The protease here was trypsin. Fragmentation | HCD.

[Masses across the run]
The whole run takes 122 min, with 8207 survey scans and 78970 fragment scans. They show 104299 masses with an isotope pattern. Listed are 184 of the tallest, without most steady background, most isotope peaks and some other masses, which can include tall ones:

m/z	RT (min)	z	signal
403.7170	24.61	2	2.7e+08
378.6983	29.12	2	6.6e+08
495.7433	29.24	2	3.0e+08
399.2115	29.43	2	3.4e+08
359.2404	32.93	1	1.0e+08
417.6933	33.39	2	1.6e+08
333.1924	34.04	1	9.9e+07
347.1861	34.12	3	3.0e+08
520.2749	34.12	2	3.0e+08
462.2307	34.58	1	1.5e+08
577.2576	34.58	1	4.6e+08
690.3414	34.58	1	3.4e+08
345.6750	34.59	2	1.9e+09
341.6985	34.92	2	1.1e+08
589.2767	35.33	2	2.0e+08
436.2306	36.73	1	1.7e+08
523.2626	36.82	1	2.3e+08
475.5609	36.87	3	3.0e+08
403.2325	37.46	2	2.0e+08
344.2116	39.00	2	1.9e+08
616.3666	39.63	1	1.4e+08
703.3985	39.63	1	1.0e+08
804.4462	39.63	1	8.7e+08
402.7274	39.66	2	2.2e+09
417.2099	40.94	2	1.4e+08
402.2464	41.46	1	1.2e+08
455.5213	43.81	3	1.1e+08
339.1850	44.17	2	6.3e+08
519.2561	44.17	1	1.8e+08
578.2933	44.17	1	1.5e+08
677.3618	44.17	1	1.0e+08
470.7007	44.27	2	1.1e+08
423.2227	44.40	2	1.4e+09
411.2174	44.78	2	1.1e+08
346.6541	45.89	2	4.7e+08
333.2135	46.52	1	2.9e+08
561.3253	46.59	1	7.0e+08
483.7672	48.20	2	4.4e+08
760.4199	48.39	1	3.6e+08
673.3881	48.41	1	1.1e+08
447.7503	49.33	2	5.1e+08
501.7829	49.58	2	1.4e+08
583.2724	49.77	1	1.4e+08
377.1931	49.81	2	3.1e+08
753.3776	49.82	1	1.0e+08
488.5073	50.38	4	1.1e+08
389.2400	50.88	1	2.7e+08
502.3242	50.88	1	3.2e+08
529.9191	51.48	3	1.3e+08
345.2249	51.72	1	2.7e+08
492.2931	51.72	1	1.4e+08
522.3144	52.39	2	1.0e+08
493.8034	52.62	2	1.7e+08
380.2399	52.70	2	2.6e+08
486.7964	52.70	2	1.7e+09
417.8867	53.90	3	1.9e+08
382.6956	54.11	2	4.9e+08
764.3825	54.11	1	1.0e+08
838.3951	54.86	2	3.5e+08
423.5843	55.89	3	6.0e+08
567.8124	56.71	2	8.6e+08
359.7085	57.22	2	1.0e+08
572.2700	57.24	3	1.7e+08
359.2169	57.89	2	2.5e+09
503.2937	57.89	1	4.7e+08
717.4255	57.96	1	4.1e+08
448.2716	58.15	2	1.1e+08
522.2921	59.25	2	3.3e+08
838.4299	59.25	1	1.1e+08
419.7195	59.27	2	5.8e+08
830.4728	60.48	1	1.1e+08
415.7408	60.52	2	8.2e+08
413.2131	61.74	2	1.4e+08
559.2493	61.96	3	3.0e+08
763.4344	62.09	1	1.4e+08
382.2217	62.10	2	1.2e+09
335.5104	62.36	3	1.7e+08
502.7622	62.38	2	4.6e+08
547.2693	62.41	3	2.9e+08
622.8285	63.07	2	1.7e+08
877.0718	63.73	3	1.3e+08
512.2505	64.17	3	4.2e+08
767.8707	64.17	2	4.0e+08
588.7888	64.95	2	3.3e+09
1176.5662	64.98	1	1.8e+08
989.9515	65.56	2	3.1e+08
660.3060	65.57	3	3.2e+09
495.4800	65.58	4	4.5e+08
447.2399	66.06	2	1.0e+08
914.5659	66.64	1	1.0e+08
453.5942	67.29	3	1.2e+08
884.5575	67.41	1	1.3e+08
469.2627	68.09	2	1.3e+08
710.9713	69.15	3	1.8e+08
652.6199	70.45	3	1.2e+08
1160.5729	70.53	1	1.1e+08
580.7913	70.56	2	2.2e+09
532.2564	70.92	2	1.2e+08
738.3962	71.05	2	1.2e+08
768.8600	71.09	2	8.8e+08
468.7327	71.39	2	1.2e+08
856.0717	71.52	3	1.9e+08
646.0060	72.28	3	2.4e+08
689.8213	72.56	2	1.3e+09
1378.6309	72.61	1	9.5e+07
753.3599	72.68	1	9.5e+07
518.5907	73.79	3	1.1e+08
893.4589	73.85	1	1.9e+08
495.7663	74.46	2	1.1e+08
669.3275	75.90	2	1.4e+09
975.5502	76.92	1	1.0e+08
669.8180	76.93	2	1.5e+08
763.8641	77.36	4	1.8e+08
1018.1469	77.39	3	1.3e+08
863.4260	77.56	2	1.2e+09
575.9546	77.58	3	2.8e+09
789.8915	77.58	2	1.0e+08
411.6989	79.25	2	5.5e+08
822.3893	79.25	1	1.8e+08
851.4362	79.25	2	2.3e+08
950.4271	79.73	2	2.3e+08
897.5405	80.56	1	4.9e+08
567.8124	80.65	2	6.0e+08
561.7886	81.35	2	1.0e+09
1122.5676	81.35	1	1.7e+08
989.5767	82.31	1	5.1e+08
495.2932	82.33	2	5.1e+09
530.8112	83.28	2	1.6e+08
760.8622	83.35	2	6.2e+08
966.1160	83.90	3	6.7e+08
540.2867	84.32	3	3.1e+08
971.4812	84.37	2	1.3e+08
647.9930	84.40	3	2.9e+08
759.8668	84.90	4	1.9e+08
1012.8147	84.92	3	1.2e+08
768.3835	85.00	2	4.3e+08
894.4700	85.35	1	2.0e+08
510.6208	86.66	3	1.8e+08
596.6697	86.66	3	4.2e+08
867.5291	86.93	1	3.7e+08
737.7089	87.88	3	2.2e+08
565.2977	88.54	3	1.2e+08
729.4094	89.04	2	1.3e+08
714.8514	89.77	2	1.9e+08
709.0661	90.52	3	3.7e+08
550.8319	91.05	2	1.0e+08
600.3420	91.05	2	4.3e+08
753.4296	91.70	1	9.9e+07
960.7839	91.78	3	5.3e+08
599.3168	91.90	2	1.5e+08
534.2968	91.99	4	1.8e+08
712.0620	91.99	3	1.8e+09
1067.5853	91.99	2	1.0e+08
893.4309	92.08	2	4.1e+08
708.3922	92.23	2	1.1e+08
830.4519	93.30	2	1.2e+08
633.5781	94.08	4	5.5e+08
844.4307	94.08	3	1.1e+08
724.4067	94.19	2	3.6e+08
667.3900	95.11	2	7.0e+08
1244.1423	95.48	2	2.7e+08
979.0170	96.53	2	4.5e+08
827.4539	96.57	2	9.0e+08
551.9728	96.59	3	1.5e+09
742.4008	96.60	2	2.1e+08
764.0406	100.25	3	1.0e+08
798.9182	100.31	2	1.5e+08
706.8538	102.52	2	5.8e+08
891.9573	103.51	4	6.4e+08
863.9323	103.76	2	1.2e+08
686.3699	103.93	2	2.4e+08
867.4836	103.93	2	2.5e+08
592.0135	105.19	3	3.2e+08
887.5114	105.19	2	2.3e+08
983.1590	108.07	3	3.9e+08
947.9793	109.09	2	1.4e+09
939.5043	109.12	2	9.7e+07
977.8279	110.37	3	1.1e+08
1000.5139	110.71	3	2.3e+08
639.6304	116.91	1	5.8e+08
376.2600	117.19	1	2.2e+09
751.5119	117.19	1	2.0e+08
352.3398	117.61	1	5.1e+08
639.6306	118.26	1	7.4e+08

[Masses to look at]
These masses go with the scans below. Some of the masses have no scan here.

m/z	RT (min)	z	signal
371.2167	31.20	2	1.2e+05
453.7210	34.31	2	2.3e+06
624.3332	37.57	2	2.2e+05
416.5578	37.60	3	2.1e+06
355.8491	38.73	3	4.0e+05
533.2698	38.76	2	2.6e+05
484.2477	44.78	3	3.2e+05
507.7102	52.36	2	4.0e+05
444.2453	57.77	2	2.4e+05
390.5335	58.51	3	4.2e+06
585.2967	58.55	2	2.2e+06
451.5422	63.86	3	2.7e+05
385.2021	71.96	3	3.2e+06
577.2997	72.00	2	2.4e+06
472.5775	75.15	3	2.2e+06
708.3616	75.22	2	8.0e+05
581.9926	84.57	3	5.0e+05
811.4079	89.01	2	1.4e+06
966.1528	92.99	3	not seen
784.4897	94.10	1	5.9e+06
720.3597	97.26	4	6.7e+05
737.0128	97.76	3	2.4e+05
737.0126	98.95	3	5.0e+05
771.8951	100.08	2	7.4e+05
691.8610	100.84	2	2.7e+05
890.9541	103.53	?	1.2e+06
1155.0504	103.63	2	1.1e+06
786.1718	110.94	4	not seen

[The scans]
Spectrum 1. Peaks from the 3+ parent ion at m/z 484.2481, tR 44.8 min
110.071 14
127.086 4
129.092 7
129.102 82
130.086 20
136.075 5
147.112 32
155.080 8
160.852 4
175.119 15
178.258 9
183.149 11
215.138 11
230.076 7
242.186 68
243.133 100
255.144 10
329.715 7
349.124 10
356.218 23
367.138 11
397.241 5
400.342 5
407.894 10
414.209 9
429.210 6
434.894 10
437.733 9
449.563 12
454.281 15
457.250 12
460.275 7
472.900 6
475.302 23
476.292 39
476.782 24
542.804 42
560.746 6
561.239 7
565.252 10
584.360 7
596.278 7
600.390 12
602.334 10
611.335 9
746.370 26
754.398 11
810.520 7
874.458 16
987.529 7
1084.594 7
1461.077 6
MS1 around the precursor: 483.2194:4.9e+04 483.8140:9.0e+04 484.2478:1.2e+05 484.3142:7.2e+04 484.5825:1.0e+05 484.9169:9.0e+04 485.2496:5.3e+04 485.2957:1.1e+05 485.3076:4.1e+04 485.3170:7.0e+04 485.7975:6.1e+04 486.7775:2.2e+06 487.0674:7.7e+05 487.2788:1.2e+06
Identified fragments:
mz,ion
147.112,y1+
460.275,y4+
746.370,y7+
874.458,y8+
437.733,y8++
987.529,y9+
1084.594,y10+
542.804,y10++
611.335,y11++
230.076,b2+
367.138,b3+
560.746,b10++
596.278,b11++
129.102,y1-H2O+
130.086,y1-NH3+
242.186,y2-H2O+
602.334,y11-H2O++
349.124,b3-H2O+
110.071,immonium H
Proposed sequence: NDHPLKGNDEAIK (99%)

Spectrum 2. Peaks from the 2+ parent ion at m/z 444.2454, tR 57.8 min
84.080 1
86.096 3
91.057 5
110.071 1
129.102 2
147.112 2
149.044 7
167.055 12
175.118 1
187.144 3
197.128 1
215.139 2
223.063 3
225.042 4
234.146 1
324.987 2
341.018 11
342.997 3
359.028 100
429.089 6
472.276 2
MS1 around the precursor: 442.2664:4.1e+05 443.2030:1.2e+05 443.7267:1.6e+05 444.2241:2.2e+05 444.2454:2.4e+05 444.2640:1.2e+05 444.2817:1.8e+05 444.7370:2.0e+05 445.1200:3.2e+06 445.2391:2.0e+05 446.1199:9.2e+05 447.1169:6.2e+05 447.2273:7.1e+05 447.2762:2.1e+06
Identified fragments:
mz,ion
147.112,y1+
129.102,y1-H2O+
84.080,immonium K-NH3
86.096,immonium L/I
Proposed sequence: ADGALIAEK (60%)

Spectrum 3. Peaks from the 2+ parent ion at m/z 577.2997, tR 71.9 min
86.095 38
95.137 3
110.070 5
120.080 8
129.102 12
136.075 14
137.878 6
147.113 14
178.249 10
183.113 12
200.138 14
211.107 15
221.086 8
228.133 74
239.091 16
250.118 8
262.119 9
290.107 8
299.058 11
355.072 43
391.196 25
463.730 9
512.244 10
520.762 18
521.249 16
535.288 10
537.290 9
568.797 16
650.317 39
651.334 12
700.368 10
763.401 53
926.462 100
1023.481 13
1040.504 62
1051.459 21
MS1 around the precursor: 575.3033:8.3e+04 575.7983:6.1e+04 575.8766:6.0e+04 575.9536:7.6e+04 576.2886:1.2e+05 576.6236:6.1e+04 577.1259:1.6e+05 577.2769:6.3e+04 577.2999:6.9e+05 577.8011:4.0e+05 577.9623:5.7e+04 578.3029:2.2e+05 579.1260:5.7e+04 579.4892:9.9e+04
Identified fragments:
mz,ion
147.113,y1+
535.288,y4+
650.317,y5+
763.401,y6+
926.462,y7+
463.730,y7++
1040.504,y8+
520.762,y8++
228.133,b2+
391.196,b3+
129.102,y1-H2O+
1023.481,y8-NH3+
512.244,y8-NH3++
211.107,b2-NH3+
200.138,a2+
86.095,immonium L/I
136.075,immonium Y
Proposed sequence: INYLDEMKK (99%)

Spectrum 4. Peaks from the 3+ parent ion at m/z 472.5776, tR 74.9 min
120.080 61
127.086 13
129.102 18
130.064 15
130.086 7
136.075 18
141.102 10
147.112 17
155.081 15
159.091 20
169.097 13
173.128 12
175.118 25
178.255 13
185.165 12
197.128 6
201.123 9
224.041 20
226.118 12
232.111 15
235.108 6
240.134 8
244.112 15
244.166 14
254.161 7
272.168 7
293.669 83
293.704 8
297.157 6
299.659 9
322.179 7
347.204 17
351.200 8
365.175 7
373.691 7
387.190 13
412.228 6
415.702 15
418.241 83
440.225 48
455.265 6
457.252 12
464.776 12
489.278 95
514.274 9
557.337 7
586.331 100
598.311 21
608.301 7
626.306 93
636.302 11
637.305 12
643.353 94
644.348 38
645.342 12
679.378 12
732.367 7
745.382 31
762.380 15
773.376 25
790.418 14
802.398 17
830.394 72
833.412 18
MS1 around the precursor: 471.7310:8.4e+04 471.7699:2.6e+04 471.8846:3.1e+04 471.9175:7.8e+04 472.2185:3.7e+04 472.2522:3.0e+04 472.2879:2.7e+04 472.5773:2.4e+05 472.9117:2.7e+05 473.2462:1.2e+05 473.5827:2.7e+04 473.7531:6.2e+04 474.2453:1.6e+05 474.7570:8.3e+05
Identified fragments:
mz,ion
175.118,y1+
347.204,y3+
418.241,y4+
489.278,y5+
586.331,y6+
293.669,y6++
643.353,y7+
322.179,y7++
790.418,y8+
254.161,b2+
440.225,b4+
626.306,b5+
773.376,b6+
387.190,b6++
830.394,b7+
415.702,b7++
412.228,a4+
598.311,a5+
745.382,a6+
802.398,a7+
127.086,internal PG-CO
141.102,internal PA-CO
155.081,internal PG
169.097,internal PA
226.118,internal GPA
240.134,internal PAA
297.157,internal GPAA
120.080,immonium F
159.091,immonium W
Proposed sequence: RPGEWFGPAATAR (99%)

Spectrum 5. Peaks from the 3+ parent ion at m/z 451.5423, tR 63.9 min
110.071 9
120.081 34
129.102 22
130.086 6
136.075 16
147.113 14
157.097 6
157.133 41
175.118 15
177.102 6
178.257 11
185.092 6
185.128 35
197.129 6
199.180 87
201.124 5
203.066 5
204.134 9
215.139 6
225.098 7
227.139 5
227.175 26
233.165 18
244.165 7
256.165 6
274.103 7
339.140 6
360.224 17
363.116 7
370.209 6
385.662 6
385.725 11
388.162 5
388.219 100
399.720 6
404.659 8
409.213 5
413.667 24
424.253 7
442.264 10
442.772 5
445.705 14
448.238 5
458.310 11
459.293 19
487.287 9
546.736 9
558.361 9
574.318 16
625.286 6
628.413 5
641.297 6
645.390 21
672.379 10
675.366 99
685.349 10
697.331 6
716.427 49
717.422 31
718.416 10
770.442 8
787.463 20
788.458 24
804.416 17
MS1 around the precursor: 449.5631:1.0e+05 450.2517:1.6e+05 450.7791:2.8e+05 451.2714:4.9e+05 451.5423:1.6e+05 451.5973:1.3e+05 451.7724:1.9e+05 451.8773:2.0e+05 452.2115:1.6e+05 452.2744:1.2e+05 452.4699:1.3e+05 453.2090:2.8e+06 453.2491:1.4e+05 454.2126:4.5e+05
Identified fragments:
mz,ion
147.113,y1+
409.213,y3+
625.286,y5+
445.705,y7++
546.736,y9++
129.102,y1-H2O+
130.086,y1-NH3+
233.165,a2+
110.071,immonium H
120.081,immonium F
Proposed sequence: FLSDHQSEFDK (90%)

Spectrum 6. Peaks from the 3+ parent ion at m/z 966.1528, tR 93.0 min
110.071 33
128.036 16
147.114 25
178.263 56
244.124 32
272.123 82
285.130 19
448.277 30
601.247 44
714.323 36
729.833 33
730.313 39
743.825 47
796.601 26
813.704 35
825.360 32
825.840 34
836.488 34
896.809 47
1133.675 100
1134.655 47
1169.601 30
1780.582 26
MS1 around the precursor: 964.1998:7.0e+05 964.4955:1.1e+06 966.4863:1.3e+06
Identified fragments:
mz,ion
147.114,y1+
1133.675,y10+
601.247,b5+
714.323,b6+
743.825,b14++
825.360,b15++
110.071,immonium H
Proposed sequence: SNDFHIAGESYAGHYIPQIAHEIVVK at M+1 (60%)

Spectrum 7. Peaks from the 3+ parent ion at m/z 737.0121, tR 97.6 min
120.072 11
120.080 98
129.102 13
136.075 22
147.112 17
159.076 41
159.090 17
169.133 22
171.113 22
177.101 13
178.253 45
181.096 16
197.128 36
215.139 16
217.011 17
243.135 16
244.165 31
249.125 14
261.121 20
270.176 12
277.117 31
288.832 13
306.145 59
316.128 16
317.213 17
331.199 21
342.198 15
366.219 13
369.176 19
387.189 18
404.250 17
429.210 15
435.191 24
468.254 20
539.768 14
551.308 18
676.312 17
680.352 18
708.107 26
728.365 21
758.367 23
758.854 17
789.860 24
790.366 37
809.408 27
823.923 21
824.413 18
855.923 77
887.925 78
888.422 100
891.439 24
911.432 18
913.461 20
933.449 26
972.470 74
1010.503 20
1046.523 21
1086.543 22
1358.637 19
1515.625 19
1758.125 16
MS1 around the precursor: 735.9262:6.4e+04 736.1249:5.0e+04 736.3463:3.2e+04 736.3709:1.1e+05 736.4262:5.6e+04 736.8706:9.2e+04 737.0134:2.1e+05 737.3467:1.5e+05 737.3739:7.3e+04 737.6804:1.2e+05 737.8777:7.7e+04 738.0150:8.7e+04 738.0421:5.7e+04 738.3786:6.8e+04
Identified fragments:
mz,ion
147.112,y1+
244.165,y2+
331.199,y3+
468.254,y4+
728.365,y6+
913.461,y8+
789.860,y13++
887.925,y15++
159.076,b2+
306.145,b3+
435.191,b4+
129.102,y1-H2O+
855.923,y15-CH4SO++
676.312,internal PVFNAM(ox)
120.080,immonium F
159.090,immonium W
790.366,y13++ isotope
888.422,y15++ isotope
Proposed sequence: TGFEPVFNAM(ox)WNALM(ox)HSPK (99%)

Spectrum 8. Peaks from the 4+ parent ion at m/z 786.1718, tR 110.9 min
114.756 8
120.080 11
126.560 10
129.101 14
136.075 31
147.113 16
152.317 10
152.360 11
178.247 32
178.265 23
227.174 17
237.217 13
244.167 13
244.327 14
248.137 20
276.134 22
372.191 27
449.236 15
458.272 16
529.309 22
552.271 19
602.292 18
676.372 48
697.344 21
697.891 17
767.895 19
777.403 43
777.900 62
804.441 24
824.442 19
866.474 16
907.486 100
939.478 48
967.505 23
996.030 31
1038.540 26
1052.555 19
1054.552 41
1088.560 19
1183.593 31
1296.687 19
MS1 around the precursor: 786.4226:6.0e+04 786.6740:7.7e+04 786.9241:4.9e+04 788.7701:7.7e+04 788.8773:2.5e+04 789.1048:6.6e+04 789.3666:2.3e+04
Identified fragments:
mz,ion
458.272,y4+
529.309,y5+
676.372,y6+
804.441,y7+
967.505,y8+
1038.540,y9+
276.134,b2+
767.895,b13++
824.442,b14++
939.478,b16++
996.030,b17++
1052.555,b18++
120.080,immonium F
136.075,immonium Y
Proposed sequence: M(ox)KPEVEQELAHILLTELLAYQFASPVR (90%)

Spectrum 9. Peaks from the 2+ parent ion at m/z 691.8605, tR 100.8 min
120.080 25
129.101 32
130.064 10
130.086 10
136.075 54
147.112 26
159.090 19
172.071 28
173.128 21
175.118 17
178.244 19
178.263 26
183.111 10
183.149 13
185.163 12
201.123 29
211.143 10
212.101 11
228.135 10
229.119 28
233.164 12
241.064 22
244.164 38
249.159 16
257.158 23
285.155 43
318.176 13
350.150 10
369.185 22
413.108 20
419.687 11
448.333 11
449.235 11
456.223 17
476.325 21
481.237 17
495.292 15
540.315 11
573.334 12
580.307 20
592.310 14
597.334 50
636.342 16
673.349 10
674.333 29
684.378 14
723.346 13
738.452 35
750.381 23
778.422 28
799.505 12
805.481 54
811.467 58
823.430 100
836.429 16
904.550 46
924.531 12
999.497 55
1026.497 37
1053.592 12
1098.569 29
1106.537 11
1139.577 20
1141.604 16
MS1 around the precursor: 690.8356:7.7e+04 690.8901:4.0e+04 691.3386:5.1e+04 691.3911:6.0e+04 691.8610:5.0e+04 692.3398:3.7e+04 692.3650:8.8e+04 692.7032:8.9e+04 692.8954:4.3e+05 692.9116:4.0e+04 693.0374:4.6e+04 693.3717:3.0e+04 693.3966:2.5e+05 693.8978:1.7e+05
Identified fragments:
mz,ion
147.112,y1+
244.164,y2+
592.310,y5+
723.346,y6+
836.429,y7+
999.497,y8+
1098.569,y9+
172.071,b2+
285.155,b3+
129.101,y1-H2O+
130.086,y1-NH3+
257.158,a3+
120.080,immonium F
136.075,immonium Y
Proposed sequence: GNIVYIMNSFPK (99%)

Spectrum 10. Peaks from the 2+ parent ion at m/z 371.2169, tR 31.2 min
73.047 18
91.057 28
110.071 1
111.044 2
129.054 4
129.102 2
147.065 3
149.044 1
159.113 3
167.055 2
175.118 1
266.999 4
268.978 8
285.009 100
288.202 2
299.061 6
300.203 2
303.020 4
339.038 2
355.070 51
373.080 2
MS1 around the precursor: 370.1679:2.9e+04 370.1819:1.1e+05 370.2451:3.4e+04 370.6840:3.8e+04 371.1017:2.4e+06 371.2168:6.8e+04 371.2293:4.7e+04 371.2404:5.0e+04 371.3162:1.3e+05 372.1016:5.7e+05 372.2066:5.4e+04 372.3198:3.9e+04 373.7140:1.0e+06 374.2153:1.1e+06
Identified fragments:
mz,ion
129.102,y1-H2O+
159.113,a2+
110.071,immonium H
Proposed sequence: SVTAVHK (40%)

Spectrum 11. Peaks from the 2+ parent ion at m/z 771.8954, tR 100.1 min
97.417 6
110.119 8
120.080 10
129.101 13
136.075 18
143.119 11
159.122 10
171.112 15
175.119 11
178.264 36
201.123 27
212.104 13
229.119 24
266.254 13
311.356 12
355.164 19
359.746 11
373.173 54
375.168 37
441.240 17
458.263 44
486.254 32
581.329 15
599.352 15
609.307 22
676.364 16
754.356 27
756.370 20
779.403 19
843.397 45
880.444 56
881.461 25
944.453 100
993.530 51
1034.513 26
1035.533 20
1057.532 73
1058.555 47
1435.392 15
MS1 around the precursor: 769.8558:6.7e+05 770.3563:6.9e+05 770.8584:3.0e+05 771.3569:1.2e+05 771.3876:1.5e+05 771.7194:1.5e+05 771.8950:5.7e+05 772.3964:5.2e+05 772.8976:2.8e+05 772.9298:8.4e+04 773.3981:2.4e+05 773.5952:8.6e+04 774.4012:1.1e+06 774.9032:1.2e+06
Identified fragments:
mz,ion
175.119,y1+
609.307,y5+
756.370,y6+
843.397,y7+
944.453,y8+
1057.532,y9+
171.112,b2+
373.173,b4+
486.254,b5+
1035.533,b10+
779.403,y7-CH4SO+
993.530,y9-CH4SO+
355.164,b4-H2O+
581.329,b6-H2O+
143.119,a2+
458.263,a5+
201.123,internal DI-CO
229.119,internal DI
120.080,immonium F
Proposed sequence: LGSDILTSFTM(ox)VSR (99%)

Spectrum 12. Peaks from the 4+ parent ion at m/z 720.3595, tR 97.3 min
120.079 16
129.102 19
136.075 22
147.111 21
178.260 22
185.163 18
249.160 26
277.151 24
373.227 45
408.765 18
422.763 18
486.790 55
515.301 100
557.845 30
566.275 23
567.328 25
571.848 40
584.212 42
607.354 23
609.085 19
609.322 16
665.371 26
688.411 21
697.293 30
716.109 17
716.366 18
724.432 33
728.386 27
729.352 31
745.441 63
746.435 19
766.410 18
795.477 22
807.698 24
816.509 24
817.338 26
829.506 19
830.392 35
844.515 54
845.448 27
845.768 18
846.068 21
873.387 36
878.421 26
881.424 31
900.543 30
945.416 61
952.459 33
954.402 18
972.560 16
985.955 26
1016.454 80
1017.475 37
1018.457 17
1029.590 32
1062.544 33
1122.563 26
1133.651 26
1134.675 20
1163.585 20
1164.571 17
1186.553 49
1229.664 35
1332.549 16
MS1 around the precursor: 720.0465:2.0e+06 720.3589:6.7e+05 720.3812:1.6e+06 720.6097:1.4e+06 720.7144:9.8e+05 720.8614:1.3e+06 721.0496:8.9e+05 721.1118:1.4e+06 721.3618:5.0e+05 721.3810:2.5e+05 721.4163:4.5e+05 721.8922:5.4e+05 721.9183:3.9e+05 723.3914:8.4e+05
Identified fragments:
mz,ion
147.111,y1+
724.432,y6+
795.477,y7+
1133.651,y10+
567.328,y10++
584.212,b5+
697.293,b6+
954.402,b9+
1332.549,b13+
873.387,b16++
985.955,b18++
807.698,b22+++
878.421,b24+++
129.102,y1-H2O+
716.109,parent-NH3++++
120.079,immonium F
136.075,immonium Y
716.366,parent-NH3++++ isotope
Proposed sequence: SN(-nh3)DFHIAGESYAGHYIPQIAHEIVVK (35%)

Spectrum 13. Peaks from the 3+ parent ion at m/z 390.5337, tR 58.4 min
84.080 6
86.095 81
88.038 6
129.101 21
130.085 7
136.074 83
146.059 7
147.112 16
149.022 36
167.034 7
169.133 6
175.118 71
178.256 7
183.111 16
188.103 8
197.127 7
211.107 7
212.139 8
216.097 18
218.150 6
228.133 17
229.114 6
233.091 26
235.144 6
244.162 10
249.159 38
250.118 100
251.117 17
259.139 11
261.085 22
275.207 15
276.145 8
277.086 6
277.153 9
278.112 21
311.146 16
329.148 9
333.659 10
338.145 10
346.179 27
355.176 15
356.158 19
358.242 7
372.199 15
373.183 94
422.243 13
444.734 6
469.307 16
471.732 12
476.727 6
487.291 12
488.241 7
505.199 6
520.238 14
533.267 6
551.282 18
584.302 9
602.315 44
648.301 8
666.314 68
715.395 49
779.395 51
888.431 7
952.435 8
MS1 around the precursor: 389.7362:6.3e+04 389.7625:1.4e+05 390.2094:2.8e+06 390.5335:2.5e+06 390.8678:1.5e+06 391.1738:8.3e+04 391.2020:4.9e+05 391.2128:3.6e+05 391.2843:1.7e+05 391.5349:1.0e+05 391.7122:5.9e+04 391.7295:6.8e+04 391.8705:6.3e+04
Against scan 3, the neutral mass is about 15.99 Da heavier. Recurring here: scan 3's b2+ and y1+. Shifted by that mass, divided by the ion's charge: scan 3's y4+ to 551.282, y5+ to 666.314, y6+ to 779.395, y7++ to 471.732.
Identified fragments:
mz,ion
147.112,y1+
275.207,y2+
422.243,y3+
551.282,y4+
276.145,y4++
666.314,y5+
333.659,y5++
779.395,y6+
471.732,y7++
228.133,b2+
129.101,y1-H2O+
130.085,y1-NH3+
358.242,y3-CH4SO+
533.267,y4-H2O+
602.315,y5-CH4SO+
648.301,y5-H2O+
715.395,y6-CH4SO+
520.238,y8-NH3++
211.107,b2-NH3+
373.183,b3-H2O+
249.159,internal YL-CO
250.118,internal NY-CO
277.086,internal EM(ox)
277.153,internal YL
278.112,internal NY
84.080,immonium K-NH3
86.095,immonium L/I
88.038,immonium D
136.074,immonium Y
Proposed sequence: INYLDEM(ox)KK (99%)

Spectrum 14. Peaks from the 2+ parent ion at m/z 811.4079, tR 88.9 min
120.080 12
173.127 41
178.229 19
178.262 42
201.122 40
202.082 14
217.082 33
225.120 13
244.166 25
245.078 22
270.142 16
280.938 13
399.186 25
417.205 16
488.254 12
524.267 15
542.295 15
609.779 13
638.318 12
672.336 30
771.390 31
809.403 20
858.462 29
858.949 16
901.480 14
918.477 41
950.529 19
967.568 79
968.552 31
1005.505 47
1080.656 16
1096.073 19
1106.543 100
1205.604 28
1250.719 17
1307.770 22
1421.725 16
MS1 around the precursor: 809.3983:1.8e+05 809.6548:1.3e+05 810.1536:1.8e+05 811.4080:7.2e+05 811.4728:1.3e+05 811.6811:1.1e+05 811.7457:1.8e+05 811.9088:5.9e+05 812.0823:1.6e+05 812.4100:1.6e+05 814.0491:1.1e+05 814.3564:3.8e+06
Identified fragments:
mz,ion
244.166,y2+
672.336,y6+
771.390,y7+
918.477,y8+
1005.505,y9+
1106.543,y10+
1205.604,y11+
201.122,b2+
417.205,b4+
270.142,b3-H2O+
399.186,b4-H2O+
173.127,a2+
217.082,internal SE
120.080,immonium F
Proposed sequence: SLSEVTSFVNENAPK (99%)

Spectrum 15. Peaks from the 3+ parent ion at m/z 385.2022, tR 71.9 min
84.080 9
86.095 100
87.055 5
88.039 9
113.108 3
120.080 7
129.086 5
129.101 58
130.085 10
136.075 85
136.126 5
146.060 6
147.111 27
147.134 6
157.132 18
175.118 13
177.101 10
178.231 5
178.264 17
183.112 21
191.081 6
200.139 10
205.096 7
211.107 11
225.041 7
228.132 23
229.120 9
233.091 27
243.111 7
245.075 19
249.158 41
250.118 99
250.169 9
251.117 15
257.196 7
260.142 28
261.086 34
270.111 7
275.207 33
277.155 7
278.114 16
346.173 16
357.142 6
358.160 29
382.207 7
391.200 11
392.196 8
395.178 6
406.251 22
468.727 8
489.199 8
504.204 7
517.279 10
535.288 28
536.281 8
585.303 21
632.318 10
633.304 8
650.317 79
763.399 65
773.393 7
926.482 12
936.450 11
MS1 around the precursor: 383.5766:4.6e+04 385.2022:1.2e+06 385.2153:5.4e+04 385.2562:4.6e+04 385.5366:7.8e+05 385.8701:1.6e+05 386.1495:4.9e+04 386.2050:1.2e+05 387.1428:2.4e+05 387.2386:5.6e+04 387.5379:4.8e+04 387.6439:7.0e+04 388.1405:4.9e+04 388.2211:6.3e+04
Same neutral mass as scan 3, in a different charge state and at about the same time. Shared peaks include that scan's b2+, b3+, y1+, y4+, y5+, y6+ and y7+.
Identified fragments:
mz,ion
147.111,y1+
275.207,y2+
406.251,y3+
535.288,y4+
650.317,y5+
763.399,y6+
382.207,y6++
926.482,y7+
228.132,b2+
391.200,b3+
129.101,y1-H2O+
130.085,y1-NH3+
257.196,y2-H2O+
517.279,y4-H2O+
632.318,y5-H2O+
211.107,b2-NH3+
200.139,a2+
229.120,internal LD
245.075,internal DE
249.158,internal YL-CO
250.118,internal NY-CO
260.142,internal MK
277.155,internal YL
278.114,internal NY
358.160,internal LDE
489.199,internal LDEM
84.080,immonium K-NH3
86.095,immonium L/I
87.055,immonium N
88.039,immonium D
136.075,immonium Y
Proposed sequence: INYLDEMKK (99%)

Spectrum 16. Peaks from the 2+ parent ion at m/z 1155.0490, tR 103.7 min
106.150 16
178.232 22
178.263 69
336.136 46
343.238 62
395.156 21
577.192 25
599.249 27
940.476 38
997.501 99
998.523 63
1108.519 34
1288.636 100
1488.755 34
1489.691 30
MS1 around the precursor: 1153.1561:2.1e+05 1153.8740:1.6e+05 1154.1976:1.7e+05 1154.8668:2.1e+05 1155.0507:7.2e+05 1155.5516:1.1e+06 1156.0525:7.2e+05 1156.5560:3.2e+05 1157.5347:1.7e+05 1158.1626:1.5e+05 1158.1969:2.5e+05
Identified fragments:
mz,ion
343.238,y3+
940.476,y8+
997.501,y9+
1288.636,y11+
1488.755,y13+
336.136,b3+
Proposed sequence: MFGLENESIYQGPEGWQPVK (90%)

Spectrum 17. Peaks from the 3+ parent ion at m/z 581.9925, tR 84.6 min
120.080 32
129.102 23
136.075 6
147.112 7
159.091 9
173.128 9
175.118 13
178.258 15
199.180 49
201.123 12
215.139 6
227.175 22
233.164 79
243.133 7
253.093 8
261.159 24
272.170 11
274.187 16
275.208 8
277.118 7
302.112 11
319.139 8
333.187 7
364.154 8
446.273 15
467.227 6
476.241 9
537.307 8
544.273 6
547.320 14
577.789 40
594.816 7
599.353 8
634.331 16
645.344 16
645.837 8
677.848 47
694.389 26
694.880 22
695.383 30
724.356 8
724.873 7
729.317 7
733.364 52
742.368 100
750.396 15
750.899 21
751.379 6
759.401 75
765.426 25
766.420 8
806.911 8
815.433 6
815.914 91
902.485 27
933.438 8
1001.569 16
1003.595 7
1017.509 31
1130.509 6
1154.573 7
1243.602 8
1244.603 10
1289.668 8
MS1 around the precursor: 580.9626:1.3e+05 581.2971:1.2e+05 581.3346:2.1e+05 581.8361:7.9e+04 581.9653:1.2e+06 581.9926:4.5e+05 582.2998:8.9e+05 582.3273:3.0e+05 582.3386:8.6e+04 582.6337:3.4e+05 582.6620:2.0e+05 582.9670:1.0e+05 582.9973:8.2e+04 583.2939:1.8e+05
Identified fragments:
mz,ion
147.112,y1+
275.208,y2+
537.307,y8++
594.816,y9++
645.344,y10++
694.880,y11++
759.401,y12++
227.175,b2+
129.102,y1-H2O+
750.396,y12-H2O++
199.180,a2+
159.091,immonium W
695.383,y11++ isotope
750.899,y12-H2O++ isotope
Proposed sequence: LLEVTDDDRLWLKK (99%)

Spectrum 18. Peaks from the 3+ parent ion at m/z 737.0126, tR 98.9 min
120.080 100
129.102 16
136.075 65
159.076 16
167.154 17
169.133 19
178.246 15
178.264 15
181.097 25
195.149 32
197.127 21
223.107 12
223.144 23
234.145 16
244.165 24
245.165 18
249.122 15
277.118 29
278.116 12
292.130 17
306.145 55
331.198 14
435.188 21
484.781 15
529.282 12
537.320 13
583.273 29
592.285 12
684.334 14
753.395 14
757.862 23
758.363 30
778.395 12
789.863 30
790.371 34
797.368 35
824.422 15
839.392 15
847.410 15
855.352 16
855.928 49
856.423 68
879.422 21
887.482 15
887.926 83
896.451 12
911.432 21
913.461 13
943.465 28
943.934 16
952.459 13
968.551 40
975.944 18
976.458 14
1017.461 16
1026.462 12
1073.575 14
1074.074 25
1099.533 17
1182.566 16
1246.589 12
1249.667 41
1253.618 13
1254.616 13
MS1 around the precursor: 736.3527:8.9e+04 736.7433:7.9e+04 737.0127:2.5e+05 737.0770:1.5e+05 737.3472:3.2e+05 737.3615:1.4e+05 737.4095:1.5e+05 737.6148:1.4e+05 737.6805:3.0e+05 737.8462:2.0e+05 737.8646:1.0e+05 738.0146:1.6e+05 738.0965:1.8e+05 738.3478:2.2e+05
The same precursor as scan 7. The peaks in common include scan 7's b2+, b3+, b4+, y2+, y3+, y8+, y13++ and y15++.
Identified fragments:
mz,ion
244.165,y2+
331.198,y3+
913.461,y8+
1099.533,y9+
1246.589,y10+
789.863,y13++
839.392,y14++
887.926,y15++
952.459,y16++
159.076,b2+
306.145,b3+
435.188,b4+
129.102,y1-H2O+
1182.566,y10-CH4SO+
1253.618,y11-CH4SO+
757.862,y13-CH4SO++
855.928,y15-CH4SO++
879.422,y15-NH3++
943.934,y16-NH3++
1017.461,y17-NH3++
120.080,immonium F
758.363,y13-CH4SO++ isotope
790.371,y13++ isotope
856.423,y15-CH4SO++ isotope
1254.616,y11-CH4SO+ isotope
Proposed sequence: TGFEPVFNAM(ox)WNALM(ox)HSPK (99%)

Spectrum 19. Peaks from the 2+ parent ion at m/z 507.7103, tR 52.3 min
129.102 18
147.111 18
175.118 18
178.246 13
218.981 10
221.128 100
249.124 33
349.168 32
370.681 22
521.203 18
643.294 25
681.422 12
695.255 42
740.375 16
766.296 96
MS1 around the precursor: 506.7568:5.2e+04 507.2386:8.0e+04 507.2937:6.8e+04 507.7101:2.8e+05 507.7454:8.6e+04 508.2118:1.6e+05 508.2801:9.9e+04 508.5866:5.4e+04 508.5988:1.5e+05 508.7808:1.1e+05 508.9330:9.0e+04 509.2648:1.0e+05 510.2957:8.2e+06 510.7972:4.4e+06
Identified fragments:
mz,ion
175.118,y1+
349.168,y2+
521.203,y4+
695.255,y5+
766.296,y6+
249.124,b2+
221.128,a2+
Proposed sequence: TFAC[+71.0371]GDC[+71.0371]R (90%)

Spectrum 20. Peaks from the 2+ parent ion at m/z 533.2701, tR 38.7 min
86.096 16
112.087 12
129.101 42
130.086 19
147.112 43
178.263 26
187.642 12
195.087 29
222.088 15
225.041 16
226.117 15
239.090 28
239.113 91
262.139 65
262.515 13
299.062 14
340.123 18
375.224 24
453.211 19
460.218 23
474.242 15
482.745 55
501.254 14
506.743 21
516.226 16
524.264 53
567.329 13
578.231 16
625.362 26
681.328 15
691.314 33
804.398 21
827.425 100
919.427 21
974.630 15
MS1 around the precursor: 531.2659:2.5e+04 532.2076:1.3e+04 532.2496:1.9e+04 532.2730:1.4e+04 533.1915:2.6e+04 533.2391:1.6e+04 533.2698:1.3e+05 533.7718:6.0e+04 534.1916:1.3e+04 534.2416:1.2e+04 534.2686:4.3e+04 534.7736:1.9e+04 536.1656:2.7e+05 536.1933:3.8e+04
Identified fragments:
mz,ion
147.112,y1+
262.139,y2+
375.224,y3+
625.362,y5+
827.425,y7+
482.745,y8++
239.113,b2+
578.231,b5+
691.314,b6+
804.398,b7+
919.427,b8+
460.218,b8++
129.101,y1-H2O+
130.086,y1-NH3+
524.264,parent-H2O++
340.123,internal HSD
453.211,internal SDHI
86.096,immonium L/I
Proposed sequence: THSDHIIDK (99%)

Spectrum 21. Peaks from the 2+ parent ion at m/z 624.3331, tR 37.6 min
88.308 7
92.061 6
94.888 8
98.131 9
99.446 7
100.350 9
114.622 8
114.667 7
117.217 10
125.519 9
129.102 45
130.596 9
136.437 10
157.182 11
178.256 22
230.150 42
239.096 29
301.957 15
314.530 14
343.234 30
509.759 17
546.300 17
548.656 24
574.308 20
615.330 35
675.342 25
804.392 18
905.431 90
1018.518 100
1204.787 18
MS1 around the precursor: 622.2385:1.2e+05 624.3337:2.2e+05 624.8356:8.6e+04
Identified fragments:
mz,ion
546.300,y4+
675.342,y5+
804.392,y6+
905.431,y7+
1018.518,y8+
509.759,y8++
230.150,b2+
343.234,b3+
615.330,parent-H2O++
Proposed sequence: TKLTEEEKNR (99%)

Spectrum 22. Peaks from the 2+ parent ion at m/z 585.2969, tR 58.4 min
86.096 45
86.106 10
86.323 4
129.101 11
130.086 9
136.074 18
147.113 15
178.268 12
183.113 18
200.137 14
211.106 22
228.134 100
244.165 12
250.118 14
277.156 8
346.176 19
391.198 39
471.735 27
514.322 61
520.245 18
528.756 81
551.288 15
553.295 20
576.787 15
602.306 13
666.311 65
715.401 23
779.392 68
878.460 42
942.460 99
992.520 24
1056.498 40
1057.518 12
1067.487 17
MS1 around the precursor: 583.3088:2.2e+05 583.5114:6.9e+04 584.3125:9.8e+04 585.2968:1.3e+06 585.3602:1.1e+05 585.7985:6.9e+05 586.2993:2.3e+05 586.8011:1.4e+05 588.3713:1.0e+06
Same neutral mass as scan 13, at another charge and at about the same time. The peaks in common include that scan's b2+, y1+, y4+, y5+, y6+ and y7++.
Identified fragments:
mz,ion
147.113,y1+
551.288,y4+
666.311,y5+
779.392,y6+
942.460,y7+
471.735,y7++
1056.498,y8+
528.756,y8++
228.134,b2+
391.198,b3+
129.101,y1-H2O+
130.086,y1-NH3+
715.401,y6-CH4SO+
878.460,y7-CH4SO+
520.245,y8-NH3++
211.106,b2-NH3+
200.137,a2+
553.295,parent-CH4SO++
576.787,parent-NH3++
277.156,internal YL
86.096,immonium L/I
136.074,immonium Y
Proposed sequence: INYLDEM(ox)KK (99%)

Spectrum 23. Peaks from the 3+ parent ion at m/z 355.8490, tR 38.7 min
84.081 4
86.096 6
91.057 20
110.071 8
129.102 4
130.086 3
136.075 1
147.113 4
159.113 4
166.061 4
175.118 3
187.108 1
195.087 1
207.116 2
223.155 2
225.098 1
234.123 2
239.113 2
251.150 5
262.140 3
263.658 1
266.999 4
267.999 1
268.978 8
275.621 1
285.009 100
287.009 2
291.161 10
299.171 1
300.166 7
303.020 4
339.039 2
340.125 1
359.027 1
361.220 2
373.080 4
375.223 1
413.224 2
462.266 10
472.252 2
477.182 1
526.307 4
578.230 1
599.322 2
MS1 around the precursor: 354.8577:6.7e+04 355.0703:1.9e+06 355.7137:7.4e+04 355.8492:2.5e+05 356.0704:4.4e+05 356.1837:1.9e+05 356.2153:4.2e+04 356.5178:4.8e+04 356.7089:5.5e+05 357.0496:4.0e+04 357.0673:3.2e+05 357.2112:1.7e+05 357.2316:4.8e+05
The same neutral mass as scan 20, in a different charge state and at about the same time. The peaks in common include scan 20's b2+, b5+, y1+, y2+ and y3+.
Identified fragments:
mz,ion
147.113,y1+
262.140,y2+
375.223,y3+
239.113,b2+
578.230,b5+
129.102,y1-H2O+
130.086,y1-NH3+
84.081,immonium K-NH3
86.096,immonium L/I
110.071,immonium H
Proposed sequence: THSDHIIDK (90%)

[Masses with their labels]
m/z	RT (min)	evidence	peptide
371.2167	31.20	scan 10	SVTAVHK (only a guess)
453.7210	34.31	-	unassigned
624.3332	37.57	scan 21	TKLTEEEKNR
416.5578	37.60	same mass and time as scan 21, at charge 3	TKLTEEEKNR
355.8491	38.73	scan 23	THSDHIIDK
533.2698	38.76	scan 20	THSDHIIDK
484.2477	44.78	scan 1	NDHPLKGNDEAIK
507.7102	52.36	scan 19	TFAC[+71.0371]GDC[+71.0371]R
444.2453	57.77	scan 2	ADGALIAEK (uncertain)
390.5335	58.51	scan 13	INYLDEM(ox)KK
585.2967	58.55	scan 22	INYLDEM(ox)KK
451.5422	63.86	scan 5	FLSDHQSEFDK
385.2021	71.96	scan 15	INYLDEMKK
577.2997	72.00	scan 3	INYLDEMKK
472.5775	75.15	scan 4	RPGEWFGPAATAR
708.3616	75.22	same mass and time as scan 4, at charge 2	RPGEWFGPAATAR
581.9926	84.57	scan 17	LLEVTDDDRLWLKK
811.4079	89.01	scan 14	SLSEVTSFVNENAPK
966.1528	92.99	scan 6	SNDFHIAGESYAGHYIPQIAHEIVVK at M+1 (uncertain)
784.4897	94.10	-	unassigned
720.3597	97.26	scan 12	SN(-nh3)DFHIAGESYAGHYIPQIAHEIVVK (only a guess)
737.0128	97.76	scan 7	TGFEPVFNAM(ox)WNALM(ox)HSPK
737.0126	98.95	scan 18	TGFEPVFNAM(ox)WNALM(ox)HSPK
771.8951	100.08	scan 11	LGSDILTSFTM(ox)VSR
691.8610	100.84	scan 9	GNIVYIMNSFPK
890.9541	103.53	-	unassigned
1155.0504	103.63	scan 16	MFGLENESIYQGPEGWQPVK
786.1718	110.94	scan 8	M(ox)KPEVEQELAHILLTELLAYQFASPVR